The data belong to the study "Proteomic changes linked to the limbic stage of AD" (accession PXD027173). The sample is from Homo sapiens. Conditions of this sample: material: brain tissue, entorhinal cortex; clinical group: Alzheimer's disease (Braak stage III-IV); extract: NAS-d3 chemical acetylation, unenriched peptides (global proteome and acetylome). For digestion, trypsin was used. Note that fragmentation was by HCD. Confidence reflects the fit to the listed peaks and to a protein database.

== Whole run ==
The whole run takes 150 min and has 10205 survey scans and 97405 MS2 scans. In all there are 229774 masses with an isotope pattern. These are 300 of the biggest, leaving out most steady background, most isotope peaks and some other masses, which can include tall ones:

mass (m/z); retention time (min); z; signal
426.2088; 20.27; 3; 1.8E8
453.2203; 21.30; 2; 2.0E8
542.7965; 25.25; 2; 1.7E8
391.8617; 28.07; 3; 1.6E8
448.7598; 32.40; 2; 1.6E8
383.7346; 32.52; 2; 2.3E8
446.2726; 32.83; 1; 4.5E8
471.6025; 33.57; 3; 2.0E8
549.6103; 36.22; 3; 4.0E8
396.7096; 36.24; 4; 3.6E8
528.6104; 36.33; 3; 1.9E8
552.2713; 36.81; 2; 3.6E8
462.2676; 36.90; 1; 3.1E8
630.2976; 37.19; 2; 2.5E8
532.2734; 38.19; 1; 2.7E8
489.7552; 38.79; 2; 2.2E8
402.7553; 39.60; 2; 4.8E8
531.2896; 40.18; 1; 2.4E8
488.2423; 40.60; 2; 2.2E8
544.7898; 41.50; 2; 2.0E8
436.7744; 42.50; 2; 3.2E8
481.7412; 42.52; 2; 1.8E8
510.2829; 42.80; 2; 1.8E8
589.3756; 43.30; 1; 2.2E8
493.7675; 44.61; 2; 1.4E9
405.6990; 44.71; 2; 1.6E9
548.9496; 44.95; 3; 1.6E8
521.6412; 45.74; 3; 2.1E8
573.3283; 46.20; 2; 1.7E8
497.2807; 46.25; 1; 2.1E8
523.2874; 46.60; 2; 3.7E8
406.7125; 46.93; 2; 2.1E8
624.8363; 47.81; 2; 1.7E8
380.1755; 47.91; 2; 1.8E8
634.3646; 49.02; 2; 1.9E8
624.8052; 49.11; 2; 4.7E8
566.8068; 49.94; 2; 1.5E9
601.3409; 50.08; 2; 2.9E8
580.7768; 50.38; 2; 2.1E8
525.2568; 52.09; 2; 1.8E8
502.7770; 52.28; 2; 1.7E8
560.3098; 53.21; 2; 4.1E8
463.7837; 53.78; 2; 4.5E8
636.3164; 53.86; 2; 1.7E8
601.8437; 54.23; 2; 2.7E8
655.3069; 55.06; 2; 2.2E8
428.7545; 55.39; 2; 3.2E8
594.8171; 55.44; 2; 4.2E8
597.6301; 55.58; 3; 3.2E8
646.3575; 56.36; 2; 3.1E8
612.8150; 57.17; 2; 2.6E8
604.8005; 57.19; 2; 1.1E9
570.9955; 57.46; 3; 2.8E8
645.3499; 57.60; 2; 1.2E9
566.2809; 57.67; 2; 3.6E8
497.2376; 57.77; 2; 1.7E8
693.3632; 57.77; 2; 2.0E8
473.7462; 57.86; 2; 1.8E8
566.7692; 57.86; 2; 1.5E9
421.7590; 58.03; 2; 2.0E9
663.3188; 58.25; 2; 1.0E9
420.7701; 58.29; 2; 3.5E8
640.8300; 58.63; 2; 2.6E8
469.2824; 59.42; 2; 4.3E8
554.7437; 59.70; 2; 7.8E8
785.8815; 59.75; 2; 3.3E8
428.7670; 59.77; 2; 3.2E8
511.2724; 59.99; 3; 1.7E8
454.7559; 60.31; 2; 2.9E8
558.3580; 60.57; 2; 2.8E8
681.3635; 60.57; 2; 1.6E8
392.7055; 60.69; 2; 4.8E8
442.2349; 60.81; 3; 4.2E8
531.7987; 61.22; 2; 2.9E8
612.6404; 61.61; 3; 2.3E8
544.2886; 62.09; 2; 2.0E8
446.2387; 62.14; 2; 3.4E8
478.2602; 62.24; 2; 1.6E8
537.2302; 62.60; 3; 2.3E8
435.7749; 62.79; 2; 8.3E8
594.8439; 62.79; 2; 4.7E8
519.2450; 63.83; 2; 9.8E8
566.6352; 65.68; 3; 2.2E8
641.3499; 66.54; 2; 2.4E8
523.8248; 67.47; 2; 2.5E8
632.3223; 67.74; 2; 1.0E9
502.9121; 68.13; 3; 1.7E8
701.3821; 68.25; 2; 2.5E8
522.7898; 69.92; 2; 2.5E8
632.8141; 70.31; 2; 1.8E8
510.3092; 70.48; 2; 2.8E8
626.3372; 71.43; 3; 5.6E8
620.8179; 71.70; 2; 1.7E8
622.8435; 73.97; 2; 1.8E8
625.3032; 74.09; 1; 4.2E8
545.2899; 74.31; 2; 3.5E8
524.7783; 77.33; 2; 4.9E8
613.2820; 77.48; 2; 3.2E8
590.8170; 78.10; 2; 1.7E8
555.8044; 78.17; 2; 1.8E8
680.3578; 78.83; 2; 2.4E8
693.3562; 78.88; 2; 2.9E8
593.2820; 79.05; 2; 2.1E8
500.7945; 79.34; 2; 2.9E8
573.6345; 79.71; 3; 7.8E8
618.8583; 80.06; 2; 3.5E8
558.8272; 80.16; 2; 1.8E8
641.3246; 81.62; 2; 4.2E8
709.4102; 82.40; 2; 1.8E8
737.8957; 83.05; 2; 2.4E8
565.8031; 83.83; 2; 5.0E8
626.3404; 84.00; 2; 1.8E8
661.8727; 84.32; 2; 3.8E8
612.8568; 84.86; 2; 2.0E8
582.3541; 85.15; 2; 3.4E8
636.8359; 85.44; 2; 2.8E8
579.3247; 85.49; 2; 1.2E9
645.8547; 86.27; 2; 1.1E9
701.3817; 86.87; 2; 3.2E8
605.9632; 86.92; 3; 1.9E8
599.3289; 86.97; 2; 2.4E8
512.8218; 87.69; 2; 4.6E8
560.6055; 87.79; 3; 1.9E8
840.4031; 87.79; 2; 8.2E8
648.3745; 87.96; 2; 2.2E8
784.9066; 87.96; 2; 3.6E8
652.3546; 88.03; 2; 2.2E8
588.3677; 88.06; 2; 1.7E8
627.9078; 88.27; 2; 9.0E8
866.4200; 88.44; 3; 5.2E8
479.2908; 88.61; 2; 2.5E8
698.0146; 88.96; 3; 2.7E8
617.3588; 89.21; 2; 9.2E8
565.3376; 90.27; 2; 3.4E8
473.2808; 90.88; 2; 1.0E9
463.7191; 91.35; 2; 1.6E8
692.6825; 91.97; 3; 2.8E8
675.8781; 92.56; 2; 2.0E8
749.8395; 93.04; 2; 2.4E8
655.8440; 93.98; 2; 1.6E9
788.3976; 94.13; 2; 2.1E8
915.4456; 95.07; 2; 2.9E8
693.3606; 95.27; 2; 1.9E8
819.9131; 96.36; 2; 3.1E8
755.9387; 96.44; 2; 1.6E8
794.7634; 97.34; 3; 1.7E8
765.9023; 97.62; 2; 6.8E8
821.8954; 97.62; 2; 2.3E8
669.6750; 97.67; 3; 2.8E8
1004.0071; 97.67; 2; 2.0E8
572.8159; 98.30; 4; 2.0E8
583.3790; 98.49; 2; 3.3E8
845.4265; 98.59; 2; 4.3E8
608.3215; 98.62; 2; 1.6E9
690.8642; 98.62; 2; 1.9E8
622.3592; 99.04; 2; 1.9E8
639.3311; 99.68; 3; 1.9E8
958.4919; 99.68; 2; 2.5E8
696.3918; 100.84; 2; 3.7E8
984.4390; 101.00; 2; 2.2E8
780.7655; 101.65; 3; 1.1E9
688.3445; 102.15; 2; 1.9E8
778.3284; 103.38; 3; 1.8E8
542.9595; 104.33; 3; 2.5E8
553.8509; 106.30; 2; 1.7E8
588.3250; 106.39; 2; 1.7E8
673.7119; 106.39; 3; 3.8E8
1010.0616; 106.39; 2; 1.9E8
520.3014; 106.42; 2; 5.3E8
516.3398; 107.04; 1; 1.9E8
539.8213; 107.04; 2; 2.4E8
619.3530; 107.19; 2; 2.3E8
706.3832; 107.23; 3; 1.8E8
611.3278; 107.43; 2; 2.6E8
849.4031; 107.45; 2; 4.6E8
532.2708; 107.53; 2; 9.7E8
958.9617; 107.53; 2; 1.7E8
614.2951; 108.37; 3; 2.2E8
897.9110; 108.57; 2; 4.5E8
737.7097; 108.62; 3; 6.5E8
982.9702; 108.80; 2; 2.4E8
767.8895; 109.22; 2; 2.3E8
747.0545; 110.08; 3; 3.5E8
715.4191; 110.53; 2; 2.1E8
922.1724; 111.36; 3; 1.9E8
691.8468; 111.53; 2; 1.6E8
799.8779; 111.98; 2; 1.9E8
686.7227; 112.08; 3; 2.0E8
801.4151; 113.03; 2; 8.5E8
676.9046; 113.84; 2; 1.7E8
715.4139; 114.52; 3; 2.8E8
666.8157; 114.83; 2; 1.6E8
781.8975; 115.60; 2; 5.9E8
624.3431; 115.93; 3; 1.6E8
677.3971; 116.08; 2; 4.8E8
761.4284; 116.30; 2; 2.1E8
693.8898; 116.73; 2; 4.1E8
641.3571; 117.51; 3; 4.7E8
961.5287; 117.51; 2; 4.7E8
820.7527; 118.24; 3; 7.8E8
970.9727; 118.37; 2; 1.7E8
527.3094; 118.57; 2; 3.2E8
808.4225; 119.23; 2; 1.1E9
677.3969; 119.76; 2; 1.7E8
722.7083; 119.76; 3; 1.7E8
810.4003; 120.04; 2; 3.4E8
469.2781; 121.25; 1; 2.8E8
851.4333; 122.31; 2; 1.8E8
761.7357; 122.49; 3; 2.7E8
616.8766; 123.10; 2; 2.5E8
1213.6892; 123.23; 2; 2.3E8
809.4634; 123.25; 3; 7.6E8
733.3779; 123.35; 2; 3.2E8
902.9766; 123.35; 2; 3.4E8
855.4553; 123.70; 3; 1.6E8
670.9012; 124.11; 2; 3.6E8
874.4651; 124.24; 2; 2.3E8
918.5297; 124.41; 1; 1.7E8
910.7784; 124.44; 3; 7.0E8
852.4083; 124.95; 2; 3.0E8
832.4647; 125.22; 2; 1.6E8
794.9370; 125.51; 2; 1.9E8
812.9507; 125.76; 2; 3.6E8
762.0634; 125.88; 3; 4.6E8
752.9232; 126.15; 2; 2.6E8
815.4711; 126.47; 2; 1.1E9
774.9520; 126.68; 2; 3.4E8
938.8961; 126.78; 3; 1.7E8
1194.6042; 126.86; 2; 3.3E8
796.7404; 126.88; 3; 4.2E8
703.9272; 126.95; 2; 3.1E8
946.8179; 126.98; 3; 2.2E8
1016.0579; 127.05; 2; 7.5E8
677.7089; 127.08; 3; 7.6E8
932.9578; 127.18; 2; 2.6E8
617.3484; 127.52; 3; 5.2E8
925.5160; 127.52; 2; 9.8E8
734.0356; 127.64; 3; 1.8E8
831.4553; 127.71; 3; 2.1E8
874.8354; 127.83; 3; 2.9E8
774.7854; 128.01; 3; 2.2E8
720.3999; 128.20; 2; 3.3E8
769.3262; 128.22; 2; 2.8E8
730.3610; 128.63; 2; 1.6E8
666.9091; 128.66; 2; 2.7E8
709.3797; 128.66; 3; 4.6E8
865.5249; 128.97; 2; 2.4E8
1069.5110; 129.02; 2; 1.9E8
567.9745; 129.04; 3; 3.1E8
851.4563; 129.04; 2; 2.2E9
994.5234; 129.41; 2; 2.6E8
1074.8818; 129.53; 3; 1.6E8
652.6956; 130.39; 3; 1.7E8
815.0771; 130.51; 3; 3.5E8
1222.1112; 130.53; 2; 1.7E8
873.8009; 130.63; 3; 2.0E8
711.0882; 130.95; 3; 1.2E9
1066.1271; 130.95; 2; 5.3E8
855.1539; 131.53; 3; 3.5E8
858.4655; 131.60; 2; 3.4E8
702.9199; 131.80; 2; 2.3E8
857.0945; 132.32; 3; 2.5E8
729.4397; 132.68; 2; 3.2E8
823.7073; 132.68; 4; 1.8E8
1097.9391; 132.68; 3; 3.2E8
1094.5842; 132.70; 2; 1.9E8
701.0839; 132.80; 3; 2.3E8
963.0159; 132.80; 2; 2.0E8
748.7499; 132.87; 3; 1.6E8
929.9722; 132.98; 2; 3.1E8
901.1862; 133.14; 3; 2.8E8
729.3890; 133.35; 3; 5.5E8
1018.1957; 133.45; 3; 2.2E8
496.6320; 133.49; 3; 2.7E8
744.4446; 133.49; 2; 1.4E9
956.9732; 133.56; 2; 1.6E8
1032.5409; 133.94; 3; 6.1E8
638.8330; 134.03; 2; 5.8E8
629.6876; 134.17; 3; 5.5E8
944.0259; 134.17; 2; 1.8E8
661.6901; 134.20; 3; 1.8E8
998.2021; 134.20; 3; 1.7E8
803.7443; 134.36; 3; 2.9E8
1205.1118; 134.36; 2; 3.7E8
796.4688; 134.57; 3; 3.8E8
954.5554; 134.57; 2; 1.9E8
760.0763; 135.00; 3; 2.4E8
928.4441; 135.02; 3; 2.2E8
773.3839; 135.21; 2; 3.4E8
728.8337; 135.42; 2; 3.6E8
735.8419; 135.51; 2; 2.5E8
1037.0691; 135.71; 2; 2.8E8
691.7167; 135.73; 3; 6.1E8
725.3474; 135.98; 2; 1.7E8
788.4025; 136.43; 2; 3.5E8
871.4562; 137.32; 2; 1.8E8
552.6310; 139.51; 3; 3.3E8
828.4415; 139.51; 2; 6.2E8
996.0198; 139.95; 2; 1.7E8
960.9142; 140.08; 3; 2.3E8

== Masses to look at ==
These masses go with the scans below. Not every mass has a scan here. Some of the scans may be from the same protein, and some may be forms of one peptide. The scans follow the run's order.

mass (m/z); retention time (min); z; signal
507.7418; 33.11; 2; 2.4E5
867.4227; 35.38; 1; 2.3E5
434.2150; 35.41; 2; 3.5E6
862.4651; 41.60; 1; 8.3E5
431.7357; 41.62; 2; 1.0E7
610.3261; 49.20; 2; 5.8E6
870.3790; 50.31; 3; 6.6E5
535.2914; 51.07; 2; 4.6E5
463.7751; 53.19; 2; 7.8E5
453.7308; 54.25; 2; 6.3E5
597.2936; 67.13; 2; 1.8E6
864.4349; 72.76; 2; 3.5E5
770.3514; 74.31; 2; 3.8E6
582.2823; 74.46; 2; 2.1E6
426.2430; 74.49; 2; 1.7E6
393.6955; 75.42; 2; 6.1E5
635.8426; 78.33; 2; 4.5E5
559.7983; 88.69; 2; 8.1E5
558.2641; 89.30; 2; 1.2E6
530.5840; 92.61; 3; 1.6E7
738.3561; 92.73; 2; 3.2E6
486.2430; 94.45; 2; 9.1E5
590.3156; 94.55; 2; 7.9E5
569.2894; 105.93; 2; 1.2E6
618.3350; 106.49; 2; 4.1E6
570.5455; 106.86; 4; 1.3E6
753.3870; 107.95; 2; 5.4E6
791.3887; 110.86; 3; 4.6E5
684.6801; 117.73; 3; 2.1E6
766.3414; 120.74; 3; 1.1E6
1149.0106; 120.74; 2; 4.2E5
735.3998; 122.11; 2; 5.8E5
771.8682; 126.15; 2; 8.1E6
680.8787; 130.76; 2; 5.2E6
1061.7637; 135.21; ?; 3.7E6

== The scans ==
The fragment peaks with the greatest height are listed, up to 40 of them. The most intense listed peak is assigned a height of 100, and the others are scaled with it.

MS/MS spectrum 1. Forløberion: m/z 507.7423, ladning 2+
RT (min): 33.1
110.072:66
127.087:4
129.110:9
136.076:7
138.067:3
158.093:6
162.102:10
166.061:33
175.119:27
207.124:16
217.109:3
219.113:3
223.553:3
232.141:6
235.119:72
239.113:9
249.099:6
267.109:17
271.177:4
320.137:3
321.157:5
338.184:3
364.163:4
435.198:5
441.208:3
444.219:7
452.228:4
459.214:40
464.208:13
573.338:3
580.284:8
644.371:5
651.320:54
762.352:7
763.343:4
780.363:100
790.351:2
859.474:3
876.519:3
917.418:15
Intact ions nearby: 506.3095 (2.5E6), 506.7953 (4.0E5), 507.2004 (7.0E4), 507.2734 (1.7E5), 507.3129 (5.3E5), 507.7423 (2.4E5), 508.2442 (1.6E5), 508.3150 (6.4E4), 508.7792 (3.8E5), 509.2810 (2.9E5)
Call: PHEAQNYR (prob. 0.99)
Identified fragments: 175.119 y1; 338.184 y2; 452.228 y3; 580.284 y4; 651.320 y5; 780.363 y6; 917.418 y7; 459.214 y7(2+); 235.119 b2; 364.163 b3; 435.198 b4; 158.093 y1-NH3; 321.157 y2-NH3; 762.352 y6-H2O; 763.343 y6-NH3; 217.109 b2-H2O; 207.124 a2; 239.113 internal-HE-CO; 249.099 internal-HE-H2O; 267.109 internal-HE; 110.072 immonium H; 136.076 immonium Y

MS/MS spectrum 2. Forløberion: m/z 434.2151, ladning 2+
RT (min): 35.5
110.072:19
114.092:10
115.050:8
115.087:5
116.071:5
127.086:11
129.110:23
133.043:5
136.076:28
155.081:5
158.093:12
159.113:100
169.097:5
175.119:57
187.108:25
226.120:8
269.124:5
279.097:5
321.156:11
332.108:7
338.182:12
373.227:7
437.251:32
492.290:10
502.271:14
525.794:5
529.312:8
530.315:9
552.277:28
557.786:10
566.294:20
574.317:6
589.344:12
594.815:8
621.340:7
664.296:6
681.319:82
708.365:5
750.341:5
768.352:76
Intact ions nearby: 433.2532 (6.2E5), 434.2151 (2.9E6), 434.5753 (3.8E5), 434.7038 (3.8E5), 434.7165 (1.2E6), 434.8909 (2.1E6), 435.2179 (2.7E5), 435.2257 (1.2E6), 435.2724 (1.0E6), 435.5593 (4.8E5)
Call: VSEDVYR (prob. 0.99)
Identified fragments: 175.119 y1; 338.182 y2; 437.251 y3; 552.277 y4; 681.319 y5; 768.352 y6; 187.108 b2; 158.093 y1-NH3; 321.156 y2-NH3; 664.296 y5-NH3; 750.341 y6-H2O; 169.097 b2-H2O; 159.113 a2; 332.108 internal-SED; 136.076 immonium Y

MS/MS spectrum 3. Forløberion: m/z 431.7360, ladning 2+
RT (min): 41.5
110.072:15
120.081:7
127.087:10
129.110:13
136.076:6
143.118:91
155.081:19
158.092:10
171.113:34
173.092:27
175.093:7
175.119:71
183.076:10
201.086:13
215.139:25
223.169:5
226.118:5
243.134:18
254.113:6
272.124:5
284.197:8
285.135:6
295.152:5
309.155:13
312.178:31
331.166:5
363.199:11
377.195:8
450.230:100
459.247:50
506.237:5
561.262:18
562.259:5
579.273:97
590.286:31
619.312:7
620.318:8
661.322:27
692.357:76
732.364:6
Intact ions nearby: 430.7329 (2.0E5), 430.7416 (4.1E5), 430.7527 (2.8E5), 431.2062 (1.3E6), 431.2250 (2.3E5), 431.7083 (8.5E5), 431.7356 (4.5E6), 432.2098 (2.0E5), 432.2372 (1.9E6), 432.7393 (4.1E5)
Call: GLLESSTR (prob. 0.99)
Identified fragments: 175.119 y1; 363.199 y3; 450.230 y4; 579.273 y5; 692.357 y6; 171.113 b2; 284.197 b3; 158.092 y1-NH3; 561.262 y5-H2O; 143.118 a2; 215.139 internal-LE-CO; 243.134 internal-LE

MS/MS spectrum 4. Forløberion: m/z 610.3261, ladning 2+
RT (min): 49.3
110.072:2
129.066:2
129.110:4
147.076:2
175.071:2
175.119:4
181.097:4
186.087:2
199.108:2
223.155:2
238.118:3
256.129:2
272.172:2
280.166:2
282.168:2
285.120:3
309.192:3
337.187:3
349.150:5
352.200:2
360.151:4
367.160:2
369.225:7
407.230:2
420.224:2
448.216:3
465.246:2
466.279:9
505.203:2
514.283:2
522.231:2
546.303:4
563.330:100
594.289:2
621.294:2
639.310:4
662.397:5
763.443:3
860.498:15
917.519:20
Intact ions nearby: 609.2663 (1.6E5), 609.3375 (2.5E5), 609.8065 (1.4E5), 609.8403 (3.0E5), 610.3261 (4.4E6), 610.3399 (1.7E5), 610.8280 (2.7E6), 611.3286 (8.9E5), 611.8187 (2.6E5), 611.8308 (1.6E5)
Call: SSQGPTVPPPPR (prob. 0.99)
Identified fragments: 175.119 y1; 272.172 y2; 369.225 y3; 466.279 y4; 563.330 y5; 662.397 y6; 763.443 y7; 860.498 y8; 917.519 y9; 175.071 b2; 360.151 b4; 352.200 y3-NH3; 546.303 y5-NH3; 514.283 y10-H2O(2+); 285.120 b3-H2O; 639.310 b7-H2O; 147.076 a2; 181.097 internal-PT-H2O; 186.087 internal-QG; 199.108 internal-PT; 238.118 internal-GPT-H2O; 256.129 internal-GPT

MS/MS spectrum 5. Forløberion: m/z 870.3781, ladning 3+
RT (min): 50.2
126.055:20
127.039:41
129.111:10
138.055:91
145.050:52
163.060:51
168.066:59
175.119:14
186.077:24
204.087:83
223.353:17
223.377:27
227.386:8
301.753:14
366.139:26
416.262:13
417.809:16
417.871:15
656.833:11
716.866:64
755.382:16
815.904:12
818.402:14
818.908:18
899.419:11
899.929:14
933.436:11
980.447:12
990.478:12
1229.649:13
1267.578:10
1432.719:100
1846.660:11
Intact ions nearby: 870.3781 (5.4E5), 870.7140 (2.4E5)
Call: unknown

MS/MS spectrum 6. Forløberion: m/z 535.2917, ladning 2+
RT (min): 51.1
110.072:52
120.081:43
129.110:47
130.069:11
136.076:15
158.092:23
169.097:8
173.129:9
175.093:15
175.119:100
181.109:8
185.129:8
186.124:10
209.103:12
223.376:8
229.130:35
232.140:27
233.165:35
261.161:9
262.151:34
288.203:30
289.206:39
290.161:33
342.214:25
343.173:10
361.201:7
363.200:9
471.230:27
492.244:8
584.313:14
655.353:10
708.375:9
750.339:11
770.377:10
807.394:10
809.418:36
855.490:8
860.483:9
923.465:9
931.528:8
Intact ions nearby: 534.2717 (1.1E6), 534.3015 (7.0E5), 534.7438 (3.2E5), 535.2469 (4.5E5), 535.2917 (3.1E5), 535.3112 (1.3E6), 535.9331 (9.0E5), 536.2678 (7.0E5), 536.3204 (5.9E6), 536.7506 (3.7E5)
Call: FLTITSMTR (prob. 0.40)
Identified fragments: 175.119 y1; 708.375 y6; 809.418 y7; 261.161 b2; 158.092 y1-NH3; 233.165 a2; 120.081 immonium F

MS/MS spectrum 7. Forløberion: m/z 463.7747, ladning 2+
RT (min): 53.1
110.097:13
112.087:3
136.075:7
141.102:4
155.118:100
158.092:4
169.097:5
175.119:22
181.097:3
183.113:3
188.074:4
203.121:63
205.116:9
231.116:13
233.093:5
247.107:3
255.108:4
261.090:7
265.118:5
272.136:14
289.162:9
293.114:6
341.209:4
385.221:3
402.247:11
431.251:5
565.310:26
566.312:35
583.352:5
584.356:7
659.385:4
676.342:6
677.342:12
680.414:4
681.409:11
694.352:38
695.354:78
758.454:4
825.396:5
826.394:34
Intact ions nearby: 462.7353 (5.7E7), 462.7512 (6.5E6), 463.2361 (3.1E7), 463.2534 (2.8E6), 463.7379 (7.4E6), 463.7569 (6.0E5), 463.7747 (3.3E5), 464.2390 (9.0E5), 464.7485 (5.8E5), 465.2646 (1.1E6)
Call: PAVVISQGR (prob. 0.40)
Identified fragments: 175.119 y1; 659.385 y6; 758.454 y7; 169.097 b2; 158.092 y1-NH3; 141.102 a2; 112.087 immonium R-NH3

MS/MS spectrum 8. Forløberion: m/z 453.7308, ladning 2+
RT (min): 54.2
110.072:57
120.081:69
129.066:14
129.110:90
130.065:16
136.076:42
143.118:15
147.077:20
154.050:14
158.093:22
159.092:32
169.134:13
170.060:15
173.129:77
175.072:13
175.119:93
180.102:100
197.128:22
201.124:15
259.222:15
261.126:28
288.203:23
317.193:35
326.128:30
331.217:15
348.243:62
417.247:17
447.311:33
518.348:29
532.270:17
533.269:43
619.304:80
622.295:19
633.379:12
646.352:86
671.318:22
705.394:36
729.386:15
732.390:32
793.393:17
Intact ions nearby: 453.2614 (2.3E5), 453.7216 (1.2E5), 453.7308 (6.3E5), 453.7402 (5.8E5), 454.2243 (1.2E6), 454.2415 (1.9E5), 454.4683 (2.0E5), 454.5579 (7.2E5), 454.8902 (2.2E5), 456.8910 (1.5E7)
Call: SSLSDELR (prob. 0.99)
Identified fragments: 175.119 y1; 288.203 y2; 417.247 y3; 532.270 y4; 619.304 y5; 732.390 y6; 175.072 b2; 158.093 y1-NH3; 147.077 a2

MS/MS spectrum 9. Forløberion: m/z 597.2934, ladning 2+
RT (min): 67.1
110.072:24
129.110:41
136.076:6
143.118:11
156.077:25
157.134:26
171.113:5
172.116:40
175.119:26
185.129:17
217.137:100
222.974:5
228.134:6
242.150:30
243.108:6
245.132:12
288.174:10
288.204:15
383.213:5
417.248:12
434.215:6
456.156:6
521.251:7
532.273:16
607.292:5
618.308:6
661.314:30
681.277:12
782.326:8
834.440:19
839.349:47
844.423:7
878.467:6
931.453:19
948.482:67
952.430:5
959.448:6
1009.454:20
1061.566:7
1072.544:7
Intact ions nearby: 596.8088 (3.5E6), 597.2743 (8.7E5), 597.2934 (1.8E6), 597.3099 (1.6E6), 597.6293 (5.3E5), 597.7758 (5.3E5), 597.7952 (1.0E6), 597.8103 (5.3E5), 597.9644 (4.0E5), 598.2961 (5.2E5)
Call: ALGLGTC[Carbamidomethyl]SGMAR (prob. 0.99)
Identified fragments: 175.119 y1; 434.215 y4; 521.251 y5; 681.277 y6; 782.326 y7; 839.349 y8; 952.430 y9; 1009.454 y10; 185.129 b2; 242.150 b3; 157.134 a2; 228.134 internal-GLG

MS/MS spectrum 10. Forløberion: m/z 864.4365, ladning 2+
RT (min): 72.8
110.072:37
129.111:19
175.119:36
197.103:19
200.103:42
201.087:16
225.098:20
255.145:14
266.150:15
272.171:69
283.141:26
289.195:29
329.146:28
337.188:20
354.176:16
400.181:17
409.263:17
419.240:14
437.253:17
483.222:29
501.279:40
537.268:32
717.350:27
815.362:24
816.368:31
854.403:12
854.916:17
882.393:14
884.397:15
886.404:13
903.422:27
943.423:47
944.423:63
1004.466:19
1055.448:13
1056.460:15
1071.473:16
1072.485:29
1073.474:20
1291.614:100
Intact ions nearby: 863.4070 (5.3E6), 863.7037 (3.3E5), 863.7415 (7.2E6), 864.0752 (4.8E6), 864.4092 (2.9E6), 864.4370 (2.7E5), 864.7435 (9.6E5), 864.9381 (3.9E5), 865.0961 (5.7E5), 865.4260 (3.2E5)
Call: VLSHPEEVEAEAVYR (prob. 0.40)
Identified fragments: 175.119 y1; 437.253 b4; 1291.614 b12; 419.240 b4-H2O; 537.268 b10-H2O(2+); 110.072 immonium H

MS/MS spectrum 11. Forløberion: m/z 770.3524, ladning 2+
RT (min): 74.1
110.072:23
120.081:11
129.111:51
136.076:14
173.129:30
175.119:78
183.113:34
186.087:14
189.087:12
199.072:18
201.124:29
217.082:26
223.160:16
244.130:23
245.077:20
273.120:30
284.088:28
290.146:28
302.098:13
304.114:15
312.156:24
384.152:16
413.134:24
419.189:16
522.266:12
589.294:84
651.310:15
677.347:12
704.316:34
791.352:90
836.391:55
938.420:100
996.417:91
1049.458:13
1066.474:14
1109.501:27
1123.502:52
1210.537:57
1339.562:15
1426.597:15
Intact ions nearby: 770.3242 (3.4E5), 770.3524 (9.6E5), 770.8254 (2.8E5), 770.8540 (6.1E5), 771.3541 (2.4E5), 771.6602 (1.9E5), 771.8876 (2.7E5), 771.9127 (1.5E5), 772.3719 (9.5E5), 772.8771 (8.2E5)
Call: ISESGQFSDGLEDR (prob. 0.99)
Identified fragments: 175.119 y1; 290.146 y2; 419.189 y3; 589.294 y5; 704.316 y6; 791.352 y7; 938.420 y8; 1066.474 y9; 1123.502 y10; 1210.537 y11; 1339.562 y12; 1426.597 y13; 201.124 b2; 273.120 y2-NH3; 1049.458 y9-NH3; 183.113 b2-H2O; 312.156 b3-H2O; 173.129 a2; 186.087 internal-GQ; 189.087 internal-SE-CO; 199.072 internal-SE-H2O; 217.082 internal-SE; 245.077 internal-ED; 304.114 internal-SES; 120.081 immonium F
Probable co-eluting peptide: EGDELC[Carbamidomethyl]GQEEAFR/2 at m/z 770.32, with 302.098 b3; 522.266 y4; 651.310 y5; 836.391 y7; 996.417 y8; 1109.501 y9

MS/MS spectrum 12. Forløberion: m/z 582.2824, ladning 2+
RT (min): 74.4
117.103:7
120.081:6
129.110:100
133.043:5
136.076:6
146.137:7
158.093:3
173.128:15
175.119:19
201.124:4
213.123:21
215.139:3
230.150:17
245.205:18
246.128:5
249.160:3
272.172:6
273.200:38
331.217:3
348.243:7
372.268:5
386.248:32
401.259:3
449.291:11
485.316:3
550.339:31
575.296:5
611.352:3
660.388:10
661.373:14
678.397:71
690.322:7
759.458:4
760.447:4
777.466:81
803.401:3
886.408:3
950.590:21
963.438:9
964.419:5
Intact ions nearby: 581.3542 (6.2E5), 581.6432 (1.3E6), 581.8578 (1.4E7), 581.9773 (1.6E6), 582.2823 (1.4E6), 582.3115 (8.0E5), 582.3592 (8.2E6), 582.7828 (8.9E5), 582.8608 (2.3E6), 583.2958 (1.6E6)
Call: TVC[Carbamidomethyl]LDATMPR (prob. 0.90)
Identified fragments: 175.119 y1; 272.172 y2; 575.296 y5; 690.322 y6; 803.401 y7; 963.438 y8; 201.124 b2; 158.093 y1-NH3; 173.128 a2; 133.043 immonium C(cam)

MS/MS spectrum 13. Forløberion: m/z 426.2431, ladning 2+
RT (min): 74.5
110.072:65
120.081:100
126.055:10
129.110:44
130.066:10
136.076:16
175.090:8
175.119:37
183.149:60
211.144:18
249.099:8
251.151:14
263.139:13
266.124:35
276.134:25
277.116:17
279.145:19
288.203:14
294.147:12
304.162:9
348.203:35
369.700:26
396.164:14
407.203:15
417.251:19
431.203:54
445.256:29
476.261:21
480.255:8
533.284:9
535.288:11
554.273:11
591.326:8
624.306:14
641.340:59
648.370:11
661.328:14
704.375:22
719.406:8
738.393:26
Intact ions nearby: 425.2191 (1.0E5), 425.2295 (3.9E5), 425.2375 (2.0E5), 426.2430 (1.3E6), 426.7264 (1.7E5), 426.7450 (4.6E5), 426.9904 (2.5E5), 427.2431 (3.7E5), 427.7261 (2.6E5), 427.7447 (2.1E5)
Call: LPPIHQF (prob. 0.90)
Identified fragments: 294.147 y2; 431.203 y3; 641.340 y5; 738.393 y6; 369.700 y6(2+); 211.144 b2; 276.134 y2-H2O; 277.116 y2-NH3; 183.149 a2; 251.151 internal-IH; 266.124 internal-HQ; 348.203 internal-PIH; 445.256 internal-PPIH; 476.261 internal-PIHQ; 110.072 immonium H; 120.081 immonium F

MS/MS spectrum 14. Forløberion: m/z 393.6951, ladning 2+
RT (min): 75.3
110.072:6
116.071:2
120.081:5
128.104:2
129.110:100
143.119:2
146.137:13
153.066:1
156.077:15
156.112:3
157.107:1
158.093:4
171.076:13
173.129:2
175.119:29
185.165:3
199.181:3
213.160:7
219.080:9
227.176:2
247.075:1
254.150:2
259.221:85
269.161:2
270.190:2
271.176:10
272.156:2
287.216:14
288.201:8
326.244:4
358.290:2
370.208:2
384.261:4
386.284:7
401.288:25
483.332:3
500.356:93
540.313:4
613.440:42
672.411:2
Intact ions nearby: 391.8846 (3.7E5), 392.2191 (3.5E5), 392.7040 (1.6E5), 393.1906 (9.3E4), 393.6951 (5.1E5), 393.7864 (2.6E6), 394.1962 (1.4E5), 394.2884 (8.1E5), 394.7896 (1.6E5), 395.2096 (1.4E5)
Call: DMGITLH (prob. 0.30)
Identified fragments: 156.077 y1; 269.161 y2; 370.208 y3; 540.313 y5; 247.075 b2; 219.080 a2; 110.072 immonium H

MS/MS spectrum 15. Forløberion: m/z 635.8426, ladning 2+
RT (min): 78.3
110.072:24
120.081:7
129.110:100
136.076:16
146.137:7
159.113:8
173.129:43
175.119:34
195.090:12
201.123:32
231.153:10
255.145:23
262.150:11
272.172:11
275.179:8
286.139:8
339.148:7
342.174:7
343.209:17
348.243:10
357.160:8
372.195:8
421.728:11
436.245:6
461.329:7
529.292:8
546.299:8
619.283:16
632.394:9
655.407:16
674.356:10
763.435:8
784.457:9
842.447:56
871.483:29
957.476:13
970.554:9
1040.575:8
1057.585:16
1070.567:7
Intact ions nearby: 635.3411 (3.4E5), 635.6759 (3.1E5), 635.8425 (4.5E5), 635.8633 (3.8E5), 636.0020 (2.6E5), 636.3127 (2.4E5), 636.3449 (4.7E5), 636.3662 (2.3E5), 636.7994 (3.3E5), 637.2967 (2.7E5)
Call: SLLDPAQVQSGR (prob. 0.99)
Identified fragments: 175.119 y1; 546.299 y5; 674.356 y6; 842.447 y8; 421.728 y8(2+); 957.476 y9; 1070.567 y10; 201.123 b2; 173.129 a2

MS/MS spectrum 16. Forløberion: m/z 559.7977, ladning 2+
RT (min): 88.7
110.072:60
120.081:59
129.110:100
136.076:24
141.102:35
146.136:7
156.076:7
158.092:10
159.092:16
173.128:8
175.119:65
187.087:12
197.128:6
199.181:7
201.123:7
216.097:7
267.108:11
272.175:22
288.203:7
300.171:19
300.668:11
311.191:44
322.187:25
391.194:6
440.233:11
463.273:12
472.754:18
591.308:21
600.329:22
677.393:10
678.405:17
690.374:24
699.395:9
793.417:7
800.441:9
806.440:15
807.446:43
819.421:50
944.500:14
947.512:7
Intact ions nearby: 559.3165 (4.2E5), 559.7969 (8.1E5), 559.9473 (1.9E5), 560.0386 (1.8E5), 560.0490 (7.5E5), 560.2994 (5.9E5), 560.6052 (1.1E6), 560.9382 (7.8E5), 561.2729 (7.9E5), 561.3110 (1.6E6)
Call: LWEVTVTDR (prob. 0.99)
Identified fragments: 175.119 y1; 391.194 y3; 591.308 y5; 690.374 y6; 819.421 y7; 300.171 b2; 158.092 y1-NH3; 272.175 a2; 159.092 immonium W

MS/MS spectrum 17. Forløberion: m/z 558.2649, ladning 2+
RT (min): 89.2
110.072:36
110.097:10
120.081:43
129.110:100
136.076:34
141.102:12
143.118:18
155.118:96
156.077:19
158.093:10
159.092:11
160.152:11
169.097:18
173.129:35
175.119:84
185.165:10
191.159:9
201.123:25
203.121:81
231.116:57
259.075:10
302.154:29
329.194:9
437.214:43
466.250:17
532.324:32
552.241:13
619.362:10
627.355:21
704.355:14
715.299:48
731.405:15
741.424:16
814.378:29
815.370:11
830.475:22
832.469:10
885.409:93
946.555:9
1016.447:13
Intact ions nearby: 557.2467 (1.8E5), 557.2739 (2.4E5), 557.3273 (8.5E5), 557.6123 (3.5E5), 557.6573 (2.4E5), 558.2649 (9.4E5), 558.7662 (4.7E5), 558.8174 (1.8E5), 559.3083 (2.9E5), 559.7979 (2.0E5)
Call: VMAVYDFDR (prob. 0.99)
Identified fragments: 175.119 y1; 437.214 y3; 552.241 y4; 715.299 y5; 814.378 y6; 885.409 y7; 1016.447 y8; 231.116 b2; 302.154 b3; 158.093 y1-NH3; 203.121 a2; 120.081 immonium F; 136.076 immonium Y

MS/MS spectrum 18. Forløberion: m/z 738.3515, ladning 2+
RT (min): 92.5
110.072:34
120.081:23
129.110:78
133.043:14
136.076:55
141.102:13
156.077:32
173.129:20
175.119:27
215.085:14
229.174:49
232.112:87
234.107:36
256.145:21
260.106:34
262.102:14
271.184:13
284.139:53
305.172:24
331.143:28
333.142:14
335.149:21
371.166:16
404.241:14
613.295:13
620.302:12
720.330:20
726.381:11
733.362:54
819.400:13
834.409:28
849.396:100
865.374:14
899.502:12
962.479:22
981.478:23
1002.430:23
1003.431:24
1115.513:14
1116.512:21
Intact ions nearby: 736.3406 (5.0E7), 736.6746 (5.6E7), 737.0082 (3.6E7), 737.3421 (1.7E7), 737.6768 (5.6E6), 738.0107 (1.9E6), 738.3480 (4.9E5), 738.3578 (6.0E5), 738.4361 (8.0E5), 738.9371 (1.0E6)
Call: TVDFGHVTEEWR (prob. 0.55)
Identified fragments: 175.119 y1; 720.330 y5; 819.400 y6; 1115.513 b10; 173.129 a2; 110.072 immonium H; 120.081 immonium F

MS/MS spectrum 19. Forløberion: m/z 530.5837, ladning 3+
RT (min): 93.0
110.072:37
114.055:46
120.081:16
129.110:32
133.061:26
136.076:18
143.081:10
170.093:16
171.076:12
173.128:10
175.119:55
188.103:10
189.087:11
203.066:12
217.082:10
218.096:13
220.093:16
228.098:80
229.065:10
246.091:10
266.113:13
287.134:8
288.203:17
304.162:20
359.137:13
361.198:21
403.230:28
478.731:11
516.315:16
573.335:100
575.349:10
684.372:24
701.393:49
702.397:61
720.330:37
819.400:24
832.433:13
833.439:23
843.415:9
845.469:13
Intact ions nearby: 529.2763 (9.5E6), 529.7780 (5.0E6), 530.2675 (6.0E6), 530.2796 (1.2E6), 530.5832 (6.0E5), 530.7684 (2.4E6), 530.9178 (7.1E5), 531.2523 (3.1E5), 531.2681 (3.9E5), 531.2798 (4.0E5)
Call: NTVDFGHVTEEWR (prob. 0.85)
Identified fragments: 175.119 y1; 361.198 y2; 720.330 y5; 819.400 y6; 478.731 y7(2+); 188.103 a2; 110.072 immonium H; 120.081 immonium F

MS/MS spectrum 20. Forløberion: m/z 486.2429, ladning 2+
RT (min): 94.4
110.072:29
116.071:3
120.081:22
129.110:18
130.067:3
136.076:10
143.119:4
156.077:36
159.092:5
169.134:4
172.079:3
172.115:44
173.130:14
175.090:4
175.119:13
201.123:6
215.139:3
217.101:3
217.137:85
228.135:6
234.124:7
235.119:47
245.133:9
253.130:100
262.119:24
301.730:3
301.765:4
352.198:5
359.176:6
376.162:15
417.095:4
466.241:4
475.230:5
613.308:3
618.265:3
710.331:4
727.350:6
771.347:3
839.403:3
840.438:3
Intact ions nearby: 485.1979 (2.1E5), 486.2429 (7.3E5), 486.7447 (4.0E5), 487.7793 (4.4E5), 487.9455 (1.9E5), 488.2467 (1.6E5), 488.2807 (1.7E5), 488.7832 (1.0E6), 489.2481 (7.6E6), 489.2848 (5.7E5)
Call: MLNFNVPH (prob. 0.99)
Identified fragments: 156.077 y1; 253.130 y2; 352.198 y3; 466.241 y4; 613.308 y5; 727.350 y6; 840.438 y7; 245.133 b2; 359.176 b3; 235.119 y2-H2O; 710.331 y6-NH3; 217.137 a2; 228.135 internal-LN; 234.124 internal-NF-CO; 262.119 internal-NF; 376.162 internal-NFN; 475.230 internal-NFNV; 110.072 immonium H; 120.081 immonium F

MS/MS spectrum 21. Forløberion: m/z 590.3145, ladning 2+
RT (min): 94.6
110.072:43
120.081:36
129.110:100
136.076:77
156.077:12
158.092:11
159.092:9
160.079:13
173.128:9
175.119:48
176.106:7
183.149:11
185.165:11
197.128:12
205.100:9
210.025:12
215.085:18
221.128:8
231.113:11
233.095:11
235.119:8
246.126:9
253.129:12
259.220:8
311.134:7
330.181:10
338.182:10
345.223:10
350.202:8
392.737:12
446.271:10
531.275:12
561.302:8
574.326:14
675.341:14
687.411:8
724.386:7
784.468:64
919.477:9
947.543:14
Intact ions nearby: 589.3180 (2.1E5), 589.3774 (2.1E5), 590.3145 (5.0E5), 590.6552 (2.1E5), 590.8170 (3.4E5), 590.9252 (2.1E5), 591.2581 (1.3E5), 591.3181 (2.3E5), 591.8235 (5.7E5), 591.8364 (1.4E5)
Call: MTYPLQGLTR (prob. 0.99)
Identified fragments: 175.119 y1; 446.271 y4; 574.326 y5; 687.411 y6; 784.468 y7; 392.737 y7(2+); 947.543 y8; 233.095 b2; 158.092 y1-NH3; 215.085 b2-H2O; 205.100 a2; 136.076 immonium Y

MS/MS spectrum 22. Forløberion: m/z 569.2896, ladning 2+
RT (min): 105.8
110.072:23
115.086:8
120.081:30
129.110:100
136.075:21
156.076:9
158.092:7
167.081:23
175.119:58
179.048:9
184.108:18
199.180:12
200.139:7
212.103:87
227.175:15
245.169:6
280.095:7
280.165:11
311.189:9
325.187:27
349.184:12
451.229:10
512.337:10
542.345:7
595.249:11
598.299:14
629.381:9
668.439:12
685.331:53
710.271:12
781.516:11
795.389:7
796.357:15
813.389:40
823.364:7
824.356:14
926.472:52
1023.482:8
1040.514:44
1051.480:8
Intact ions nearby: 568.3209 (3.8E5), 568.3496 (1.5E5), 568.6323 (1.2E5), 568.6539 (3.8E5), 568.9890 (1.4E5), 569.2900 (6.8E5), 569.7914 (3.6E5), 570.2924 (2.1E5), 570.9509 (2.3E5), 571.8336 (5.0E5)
Call: PNLQSFFER (prob. 0.99)
Identified fragments: 175.119 y1; 451.229 y3; 598.299 y4; 685.331 y5; 813.389 y6; 926.472 y7; 1040.514 y8; 212.103 b2; 325.187 b3; 158.092 y1-NH3; 796.357 y6-NH3; 1023.482 y8-NH3; 184.108 a2; 120.081 immonium F

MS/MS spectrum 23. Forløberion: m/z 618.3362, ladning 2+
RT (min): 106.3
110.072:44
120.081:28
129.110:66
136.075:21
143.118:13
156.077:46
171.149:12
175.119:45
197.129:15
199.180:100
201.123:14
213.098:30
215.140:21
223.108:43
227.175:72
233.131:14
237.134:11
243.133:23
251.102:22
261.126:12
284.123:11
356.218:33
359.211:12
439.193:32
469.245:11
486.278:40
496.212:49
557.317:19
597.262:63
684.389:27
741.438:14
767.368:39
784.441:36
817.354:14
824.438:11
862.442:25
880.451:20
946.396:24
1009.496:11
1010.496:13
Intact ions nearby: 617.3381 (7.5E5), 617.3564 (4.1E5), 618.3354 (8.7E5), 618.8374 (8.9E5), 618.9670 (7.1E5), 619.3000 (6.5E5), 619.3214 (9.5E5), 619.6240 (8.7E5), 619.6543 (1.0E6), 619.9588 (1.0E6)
Call: LLELGITGPEGH (prob. 0.99)
Identified fragments: 156.077 y1; 213.098 y2; 439.193 y4; 496.212 y5; 597.262 y6; 767.368 y8; 880.451 y9; 1009.496 y10; 227.175 b2; 356.218 b3; 862.442 y9-H2O; 199.180 a2; 197.129 internal-IT-H2O; 215.140 internal-IT; 243.133 internal-LE; 284.123 internal-GPE; 110.072 immonium H; 1010.496 y10 13C

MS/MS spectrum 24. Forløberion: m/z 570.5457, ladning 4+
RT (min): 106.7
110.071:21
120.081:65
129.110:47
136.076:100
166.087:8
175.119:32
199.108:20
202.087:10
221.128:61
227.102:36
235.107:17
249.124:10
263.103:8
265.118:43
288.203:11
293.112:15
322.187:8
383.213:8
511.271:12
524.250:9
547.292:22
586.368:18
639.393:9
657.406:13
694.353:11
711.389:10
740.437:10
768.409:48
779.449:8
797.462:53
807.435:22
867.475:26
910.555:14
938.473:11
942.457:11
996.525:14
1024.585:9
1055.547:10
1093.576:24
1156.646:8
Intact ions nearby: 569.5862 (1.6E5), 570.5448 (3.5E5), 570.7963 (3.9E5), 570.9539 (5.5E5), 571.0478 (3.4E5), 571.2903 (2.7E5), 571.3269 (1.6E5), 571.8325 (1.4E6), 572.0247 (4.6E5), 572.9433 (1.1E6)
Call: TFTGEHVVALMPEVGSLQHAR (prob. 0.99)
Identified fragments: 175.119 y1; 383.213 y3; 511.271 y4; 711.389 y6; 768.409 y7; 867.475 y8; 996.525 y9; 1093.576 y10; 547.292 y10(2+); 249.124 b2; 942.457 b9; 1055.547 b10; 694.353 y6-NH3; 221.128 a2; 199.108 internal-PE-CO; 227.102 internal-PE; 110.071 immonium H; 120.081 immonium F

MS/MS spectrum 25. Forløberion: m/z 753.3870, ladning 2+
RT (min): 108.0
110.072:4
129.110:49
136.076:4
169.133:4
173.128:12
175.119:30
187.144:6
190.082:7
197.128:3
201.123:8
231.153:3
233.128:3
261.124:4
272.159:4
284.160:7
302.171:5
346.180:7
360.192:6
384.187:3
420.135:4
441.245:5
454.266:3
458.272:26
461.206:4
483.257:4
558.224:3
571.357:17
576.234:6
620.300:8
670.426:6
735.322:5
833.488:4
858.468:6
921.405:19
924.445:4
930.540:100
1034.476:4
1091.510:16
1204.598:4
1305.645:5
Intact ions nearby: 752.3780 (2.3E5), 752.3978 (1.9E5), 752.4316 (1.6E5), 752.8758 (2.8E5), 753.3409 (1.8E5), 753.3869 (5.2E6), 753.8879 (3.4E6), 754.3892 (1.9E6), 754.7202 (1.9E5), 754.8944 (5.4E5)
Call: TVTLGIWDTAGSER (prob. 0.99)
Identified fragments: 175.119 y1; 620.300 y6; 735.322 y7; 921.405 y8; 461.206 y8(2+); 1091.510 y10; 1204.598 y11; 1305.645 y12; 201.123 b2; 302.171 b3; 284.160 b3-H2O; 454.266 b5-H2O; 173.128 a2; 272.159 internal-TLG

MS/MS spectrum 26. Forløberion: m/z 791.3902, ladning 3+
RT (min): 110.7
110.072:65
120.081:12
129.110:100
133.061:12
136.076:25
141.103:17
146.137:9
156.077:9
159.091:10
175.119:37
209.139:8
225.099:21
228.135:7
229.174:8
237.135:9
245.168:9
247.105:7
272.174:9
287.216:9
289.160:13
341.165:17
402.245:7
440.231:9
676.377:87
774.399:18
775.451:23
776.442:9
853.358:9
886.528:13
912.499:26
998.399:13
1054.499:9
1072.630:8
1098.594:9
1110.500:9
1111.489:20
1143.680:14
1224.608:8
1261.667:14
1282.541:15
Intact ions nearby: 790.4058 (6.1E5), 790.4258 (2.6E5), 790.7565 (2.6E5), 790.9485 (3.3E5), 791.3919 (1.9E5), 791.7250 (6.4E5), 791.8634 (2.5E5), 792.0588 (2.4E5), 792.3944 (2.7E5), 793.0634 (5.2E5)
Call: HSTELEDDAIYSVHVPAGLYR (prob. 0.90)
Identified fragments: 175.119 y1; 676.377 y6; 775.451 y7; 912.499 y8; 1098.594 y10; 1261.667 y11; 225.099 b2; 998.399 b9; 1111.489 b10; 209.139 internal-VH-CO; 237.135 internal-VH; 110.072 immonium H; 136.076 immonium Y

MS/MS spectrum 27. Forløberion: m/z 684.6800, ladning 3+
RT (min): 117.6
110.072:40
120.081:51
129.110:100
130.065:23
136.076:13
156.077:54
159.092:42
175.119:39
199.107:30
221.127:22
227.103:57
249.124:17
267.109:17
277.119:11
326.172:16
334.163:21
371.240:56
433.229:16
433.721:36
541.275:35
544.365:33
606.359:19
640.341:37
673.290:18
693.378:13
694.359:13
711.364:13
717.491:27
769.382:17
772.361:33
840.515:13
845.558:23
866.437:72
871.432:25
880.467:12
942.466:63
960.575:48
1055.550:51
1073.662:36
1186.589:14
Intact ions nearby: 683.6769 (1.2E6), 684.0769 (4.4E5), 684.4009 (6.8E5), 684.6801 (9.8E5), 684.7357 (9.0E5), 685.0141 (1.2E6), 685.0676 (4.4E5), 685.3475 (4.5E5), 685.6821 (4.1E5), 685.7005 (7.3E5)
Against scan 24, the neutral mass is about 227.14 Da lighter. Shared peaks include scan 24's b2, b9 and b10. Moved by the same mass: scan 24's y3 to 156.077 (y1 here), y7 to 541.275 (y5 here), y8 to 640.341 (y6 here), y9 to 769.382 (y7 here), y10 to 866.437 (y8 here).
Call: TFTGEHVVALMPEVGSLQH (prob. 0.99)
Identified fragments: 156.077 y1; 541.275 y5; 640.341 y6; 769.382 y7; 866.437 y8; 433.721 y8(2+); 249.124 b2; 673.290 b6; 772.361 b7; 871.432 b8; 942.466 b9; 1055.550 b10; 1186.589 b11; 267.109 y2-NH3; 221.127 a2; 199.107 internal-PE-CO; 227.103 internal-PE; 326.172 internal-PEV; 110.072 immonium H; 120.081 immonium F

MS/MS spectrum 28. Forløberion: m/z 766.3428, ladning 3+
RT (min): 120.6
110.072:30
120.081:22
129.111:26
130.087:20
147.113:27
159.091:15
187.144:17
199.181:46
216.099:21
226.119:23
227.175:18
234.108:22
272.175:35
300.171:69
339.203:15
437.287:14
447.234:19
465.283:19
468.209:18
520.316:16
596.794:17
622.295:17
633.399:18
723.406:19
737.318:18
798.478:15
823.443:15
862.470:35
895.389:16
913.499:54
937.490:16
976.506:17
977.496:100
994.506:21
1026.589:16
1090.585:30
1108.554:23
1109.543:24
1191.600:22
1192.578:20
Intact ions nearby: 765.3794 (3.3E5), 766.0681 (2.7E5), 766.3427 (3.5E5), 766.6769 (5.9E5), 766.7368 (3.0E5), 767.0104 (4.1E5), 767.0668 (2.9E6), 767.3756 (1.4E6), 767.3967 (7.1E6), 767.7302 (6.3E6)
Call: IGDPQLVIC[Carbamidomethyl]MDC[Carbamidomethyl]SADTMTNR (prob. 0.60)
Identified fragments: 622.295 y5; 737.318 y6; 895.389 y8; 723.406 b7; 1109.543 b10-H2O
Probable co-eluting peptide: IITHPNFNGNTLDNDIM[Oxidation]LIK/3 at m/z 767.06, with 147.113 y1; 227.175 b2; 465.283 b4; 520.316 y4; 633.399 y5; 823.443 b7; 862.470 y7; 937.490 b8; 977.496 y8; 994.506 b9; 1090.585 y9; 1108.554 b10

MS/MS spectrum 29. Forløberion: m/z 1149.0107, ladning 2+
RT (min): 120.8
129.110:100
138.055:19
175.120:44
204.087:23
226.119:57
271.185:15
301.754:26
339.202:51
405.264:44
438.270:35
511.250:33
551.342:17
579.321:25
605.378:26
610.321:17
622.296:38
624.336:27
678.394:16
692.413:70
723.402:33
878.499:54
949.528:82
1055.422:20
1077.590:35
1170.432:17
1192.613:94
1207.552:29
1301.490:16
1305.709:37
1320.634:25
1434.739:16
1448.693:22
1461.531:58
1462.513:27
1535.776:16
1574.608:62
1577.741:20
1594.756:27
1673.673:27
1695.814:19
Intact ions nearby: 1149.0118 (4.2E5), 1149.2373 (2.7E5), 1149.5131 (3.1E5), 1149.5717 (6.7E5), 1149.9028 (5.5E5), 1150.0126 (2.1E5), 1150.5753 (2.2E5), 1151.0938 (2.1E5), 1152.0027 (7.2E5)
Call: IGDPQLVIC[Carbamidomethyl]MDC[Carbamidomethyl]SADTMTNR (prob. 0.90)
Identified fragments: 175.120 y1; 622.296 y5; 1055.422 y9; 1301.490 y11; 1461.531 y12; 1574.608 y13; 1673.673 y14; 511.250 b5; 624.336 b6; 723.402 b7; 339.202 internal-PQL; 438.270 internal-PQLV

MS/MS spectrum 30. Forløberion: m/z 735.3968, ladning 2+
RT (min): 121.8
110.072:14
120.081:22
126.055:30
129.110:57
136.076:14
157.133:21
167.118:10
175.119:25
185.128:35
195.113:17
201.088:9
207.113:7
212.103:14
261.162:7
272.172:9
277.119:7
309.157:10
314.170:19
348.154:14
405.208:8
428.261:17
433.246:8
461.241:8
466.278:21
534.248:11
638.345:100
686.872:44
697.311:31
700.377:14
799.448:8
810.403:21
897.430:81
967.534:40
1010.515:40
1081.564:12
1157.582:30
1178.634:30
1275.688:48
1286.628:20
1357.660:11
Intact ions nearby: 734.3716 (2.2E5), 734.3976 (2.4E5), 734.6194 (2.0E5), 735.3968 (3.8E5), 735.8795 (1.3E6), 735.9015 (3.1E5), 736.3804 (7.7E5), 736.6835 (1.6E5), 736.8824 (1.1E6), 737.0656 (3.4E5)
Call: PPPPNPAVSFPPPR (prob. 0.99)
Identified fragments: 175.119 y1; 272.172 y2; 466.278 y4; 700.377 y6; 799.448 y7; 967.534 y9; 1178.634 y11; 1275.688 y12; 638.345 y12(2+); 686.872 y13(2+); 195.113 b2; 167.118 a2; 212.103 internal-PN; 309.157 internal-PPN; 120.081 immonium F

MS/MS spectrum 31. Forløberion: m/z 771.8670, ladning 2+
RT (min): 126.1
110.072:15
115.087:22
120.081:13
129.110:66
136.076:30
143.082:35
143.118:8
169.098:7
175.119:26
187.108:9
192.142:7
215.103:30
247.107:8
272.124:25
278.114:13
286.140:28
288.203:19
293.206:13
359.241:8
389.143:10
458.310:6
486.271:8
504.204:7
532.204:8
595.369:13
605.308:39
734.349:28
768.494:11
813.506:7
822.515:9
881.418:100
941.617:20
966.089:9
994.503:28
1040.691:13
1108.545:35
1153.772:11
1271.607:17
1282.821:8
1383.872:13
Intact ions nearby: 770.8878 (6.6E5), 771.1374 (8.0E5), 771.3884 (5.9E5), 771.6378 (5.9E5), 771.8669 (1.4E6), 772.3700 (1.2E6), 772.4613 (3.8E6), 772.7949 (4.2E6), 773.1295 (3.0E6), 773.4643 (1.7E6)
Call: AAEYNIFEGMELR (prob. 0.99)
Identified fragments: 175.119 y1; 288.203 y2; 605.308 y5; 734.349 y6; 881.418 y7; 994.503 y8; 1108.545 y9; 1271.607 y10; 143.082 b2; 272.124 b3; 532.204 b5-NH3; 115.087 a2; 278.114 internal-YN; 120.081 immonium F; 136.076 immonium Y

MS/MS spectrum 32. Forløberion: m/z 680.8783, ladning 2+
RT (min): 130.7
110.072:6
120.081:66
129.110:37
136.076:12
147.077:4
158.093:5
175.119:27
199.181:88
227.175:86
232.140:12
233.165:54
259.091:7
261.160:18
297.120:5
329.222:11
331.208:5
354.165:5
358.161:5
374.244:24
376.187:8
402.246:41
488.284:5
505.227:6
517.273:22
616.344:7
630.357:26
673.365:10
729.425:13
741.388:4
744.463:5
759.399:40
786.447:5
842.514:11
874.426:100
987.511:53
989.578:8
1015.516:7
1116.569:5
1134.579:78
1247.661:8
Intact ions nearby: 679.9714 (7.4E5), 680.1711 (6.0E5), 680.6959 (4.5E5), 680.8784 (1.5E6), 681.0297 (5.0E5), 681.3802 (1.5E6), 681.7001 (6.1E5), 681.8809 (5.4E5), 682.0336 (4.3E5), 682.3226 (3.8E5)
Call: EELFLLQEALR (prob. 0.99)
Identified fragments: 175.119 y1; 488.284 y4; 616.344 y5; 729.425 y6; 842.514 y7; 989.578 y8; 259.091 b2; 158.093 y1-NH3; 354.165 b3-H2O; 120.081 immonium F
Probable co-eluting peptide: EANLQALIATGGDINAAIER/3 at m/z 680.70, with 673.365 y6; 786.447 y7; 1015.516 y10; 1116.569 y11

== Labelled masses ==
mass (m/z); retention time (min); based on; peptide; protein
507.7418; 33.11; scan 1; PHEAQNYR; TMEM163
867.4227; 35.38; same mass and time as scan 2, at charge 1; VSEDVYR; CRAT
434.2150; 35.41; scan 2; VSEDVYR; CRAT
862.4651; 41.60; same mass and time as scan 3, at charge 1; GLLESSTR; TMEM163
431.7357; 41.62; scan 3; GLLESSTR; TMEM163
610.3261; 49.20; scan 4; SSQGPTVPPPPR; TMEM163
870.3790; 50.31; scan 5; unknown; -
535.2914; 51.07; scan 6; FLTITSMTR (only a guess); RPN1, if the peptide is right
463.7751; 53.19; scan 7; PAVVISQGR (only a guess); DPYSL4, if the peptide is right
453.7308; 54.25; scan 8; SSLSDELR; GIT1
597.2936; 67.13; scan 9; ALGLGTC[Carbamidomethyl]SGMAR; SVOP
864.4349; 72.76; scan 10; VLSHPEEVEAEAVYR (only a guess); DPYSL4, if the peptide is right
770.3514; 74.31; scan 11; ISESGQFSDGLEDR; TMEM163
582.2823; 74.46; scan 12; TVC[Carbamidomethyl]LDATMPR; CRAT
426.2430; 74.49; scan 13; LPPIHQF; AK5
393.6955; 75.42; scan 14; DMGITLH (only a guess); SCFD1, if the peptide is right
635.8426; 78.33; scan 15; SLLDPAQVQSGR; GIT1
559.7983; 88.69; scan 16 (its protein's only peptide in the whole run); LWEVTVTDR; NKIRAS1 (rests on one peptide)
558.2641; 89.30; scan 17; VMAVYDFDR; SYT1 (or a close relative)
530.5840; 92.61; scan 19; NTVDFGHVTEEWR; SYT1
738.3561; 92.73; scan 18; TVDFGHVTEEWR (uncertain); SYT1, if the peptide is right
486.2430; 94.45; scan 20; MLNFNVPH; SCFD1
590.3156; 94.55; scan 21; MTYPLQGLTR; CADM1
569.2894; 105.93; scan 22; PNLQSFFER; GDAP1L1
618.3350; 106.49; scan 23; LLELGITGPEGH; DPYSL4
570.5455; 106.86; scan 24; TFTGEHVVALMPEVGSLQHAR; GDAP1L1
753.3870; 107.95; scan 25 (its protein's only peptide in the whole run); TVTLGIWDTAGSER; RAB24 (rests on one peptide)
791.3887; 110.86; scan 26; HSTELEDDAIYSVHVPAGLYR; GIT1
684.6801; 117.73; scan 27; TFTGEHVVALMPEVGSLQH; GDAP1L1
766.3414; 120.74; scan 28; IGDPQLVIC[Carbamidomethyl]MDC[Carbamidomethyl]SADTMTNR (uncertain); AK5, if the peptide is right
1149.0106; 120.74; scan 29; IGDPQLVIC[Carbamidomethyl]MDC[Carbamidomethyl]SADTMTNR; AK5
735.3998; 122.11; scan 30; PPPPNPAVSFPPPR; MAL2
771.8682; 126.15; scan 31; AAEYNIFEGMELR; DPYSL3
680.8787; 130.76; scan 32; EELFLLQEALR; KIF21B
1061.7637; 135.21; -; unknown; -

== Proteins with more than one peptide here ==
- Scans 1, 3, 4 and 11: 4 peptides of Transmembrane protein 163 (TMEM163, Q8TC26). These scans cover residues 11-22, 54-75 and 78-85 of its 289 residues.
- Scans 2 and 12: 2 peptides of Carnitine O-acetyltransferase (CRAT, P43155). These scans cover residues 285-301 of its 626 residues.
- Scans 8, 15 and 26: 3 peptides of ARF GTPase-activating protein GIT1 (GIT1, Q9Y2X7). These scans cover residues 79-90, 448-455 and 535-555 of its 761 residues.
- Scans 13 and 29: 2 peptides of Adenylate kinase isoenzyme 5 (AK5, Q9Y6K8). These scans cover residues 98-104 and 477-496 of its 562 residues. Scan 28 may belong here too.
- Scans 17 and 19: 2 peptides of Synaptotagmin-1 (SYT1, P21579). These scans cover residues 226-234 and 249-261 of its 422 residues. 1 of the peptides could also come from a close relative. Scan 18 may belong here too.
- Scans 22, 24 and 27: 3 peptides of Ganglioside-induced differentiation-associated protein 1-like 1 (GDAP1L1, Q96MZ0). These scans cover residues 121-141 and 296-304 of its 367 residues.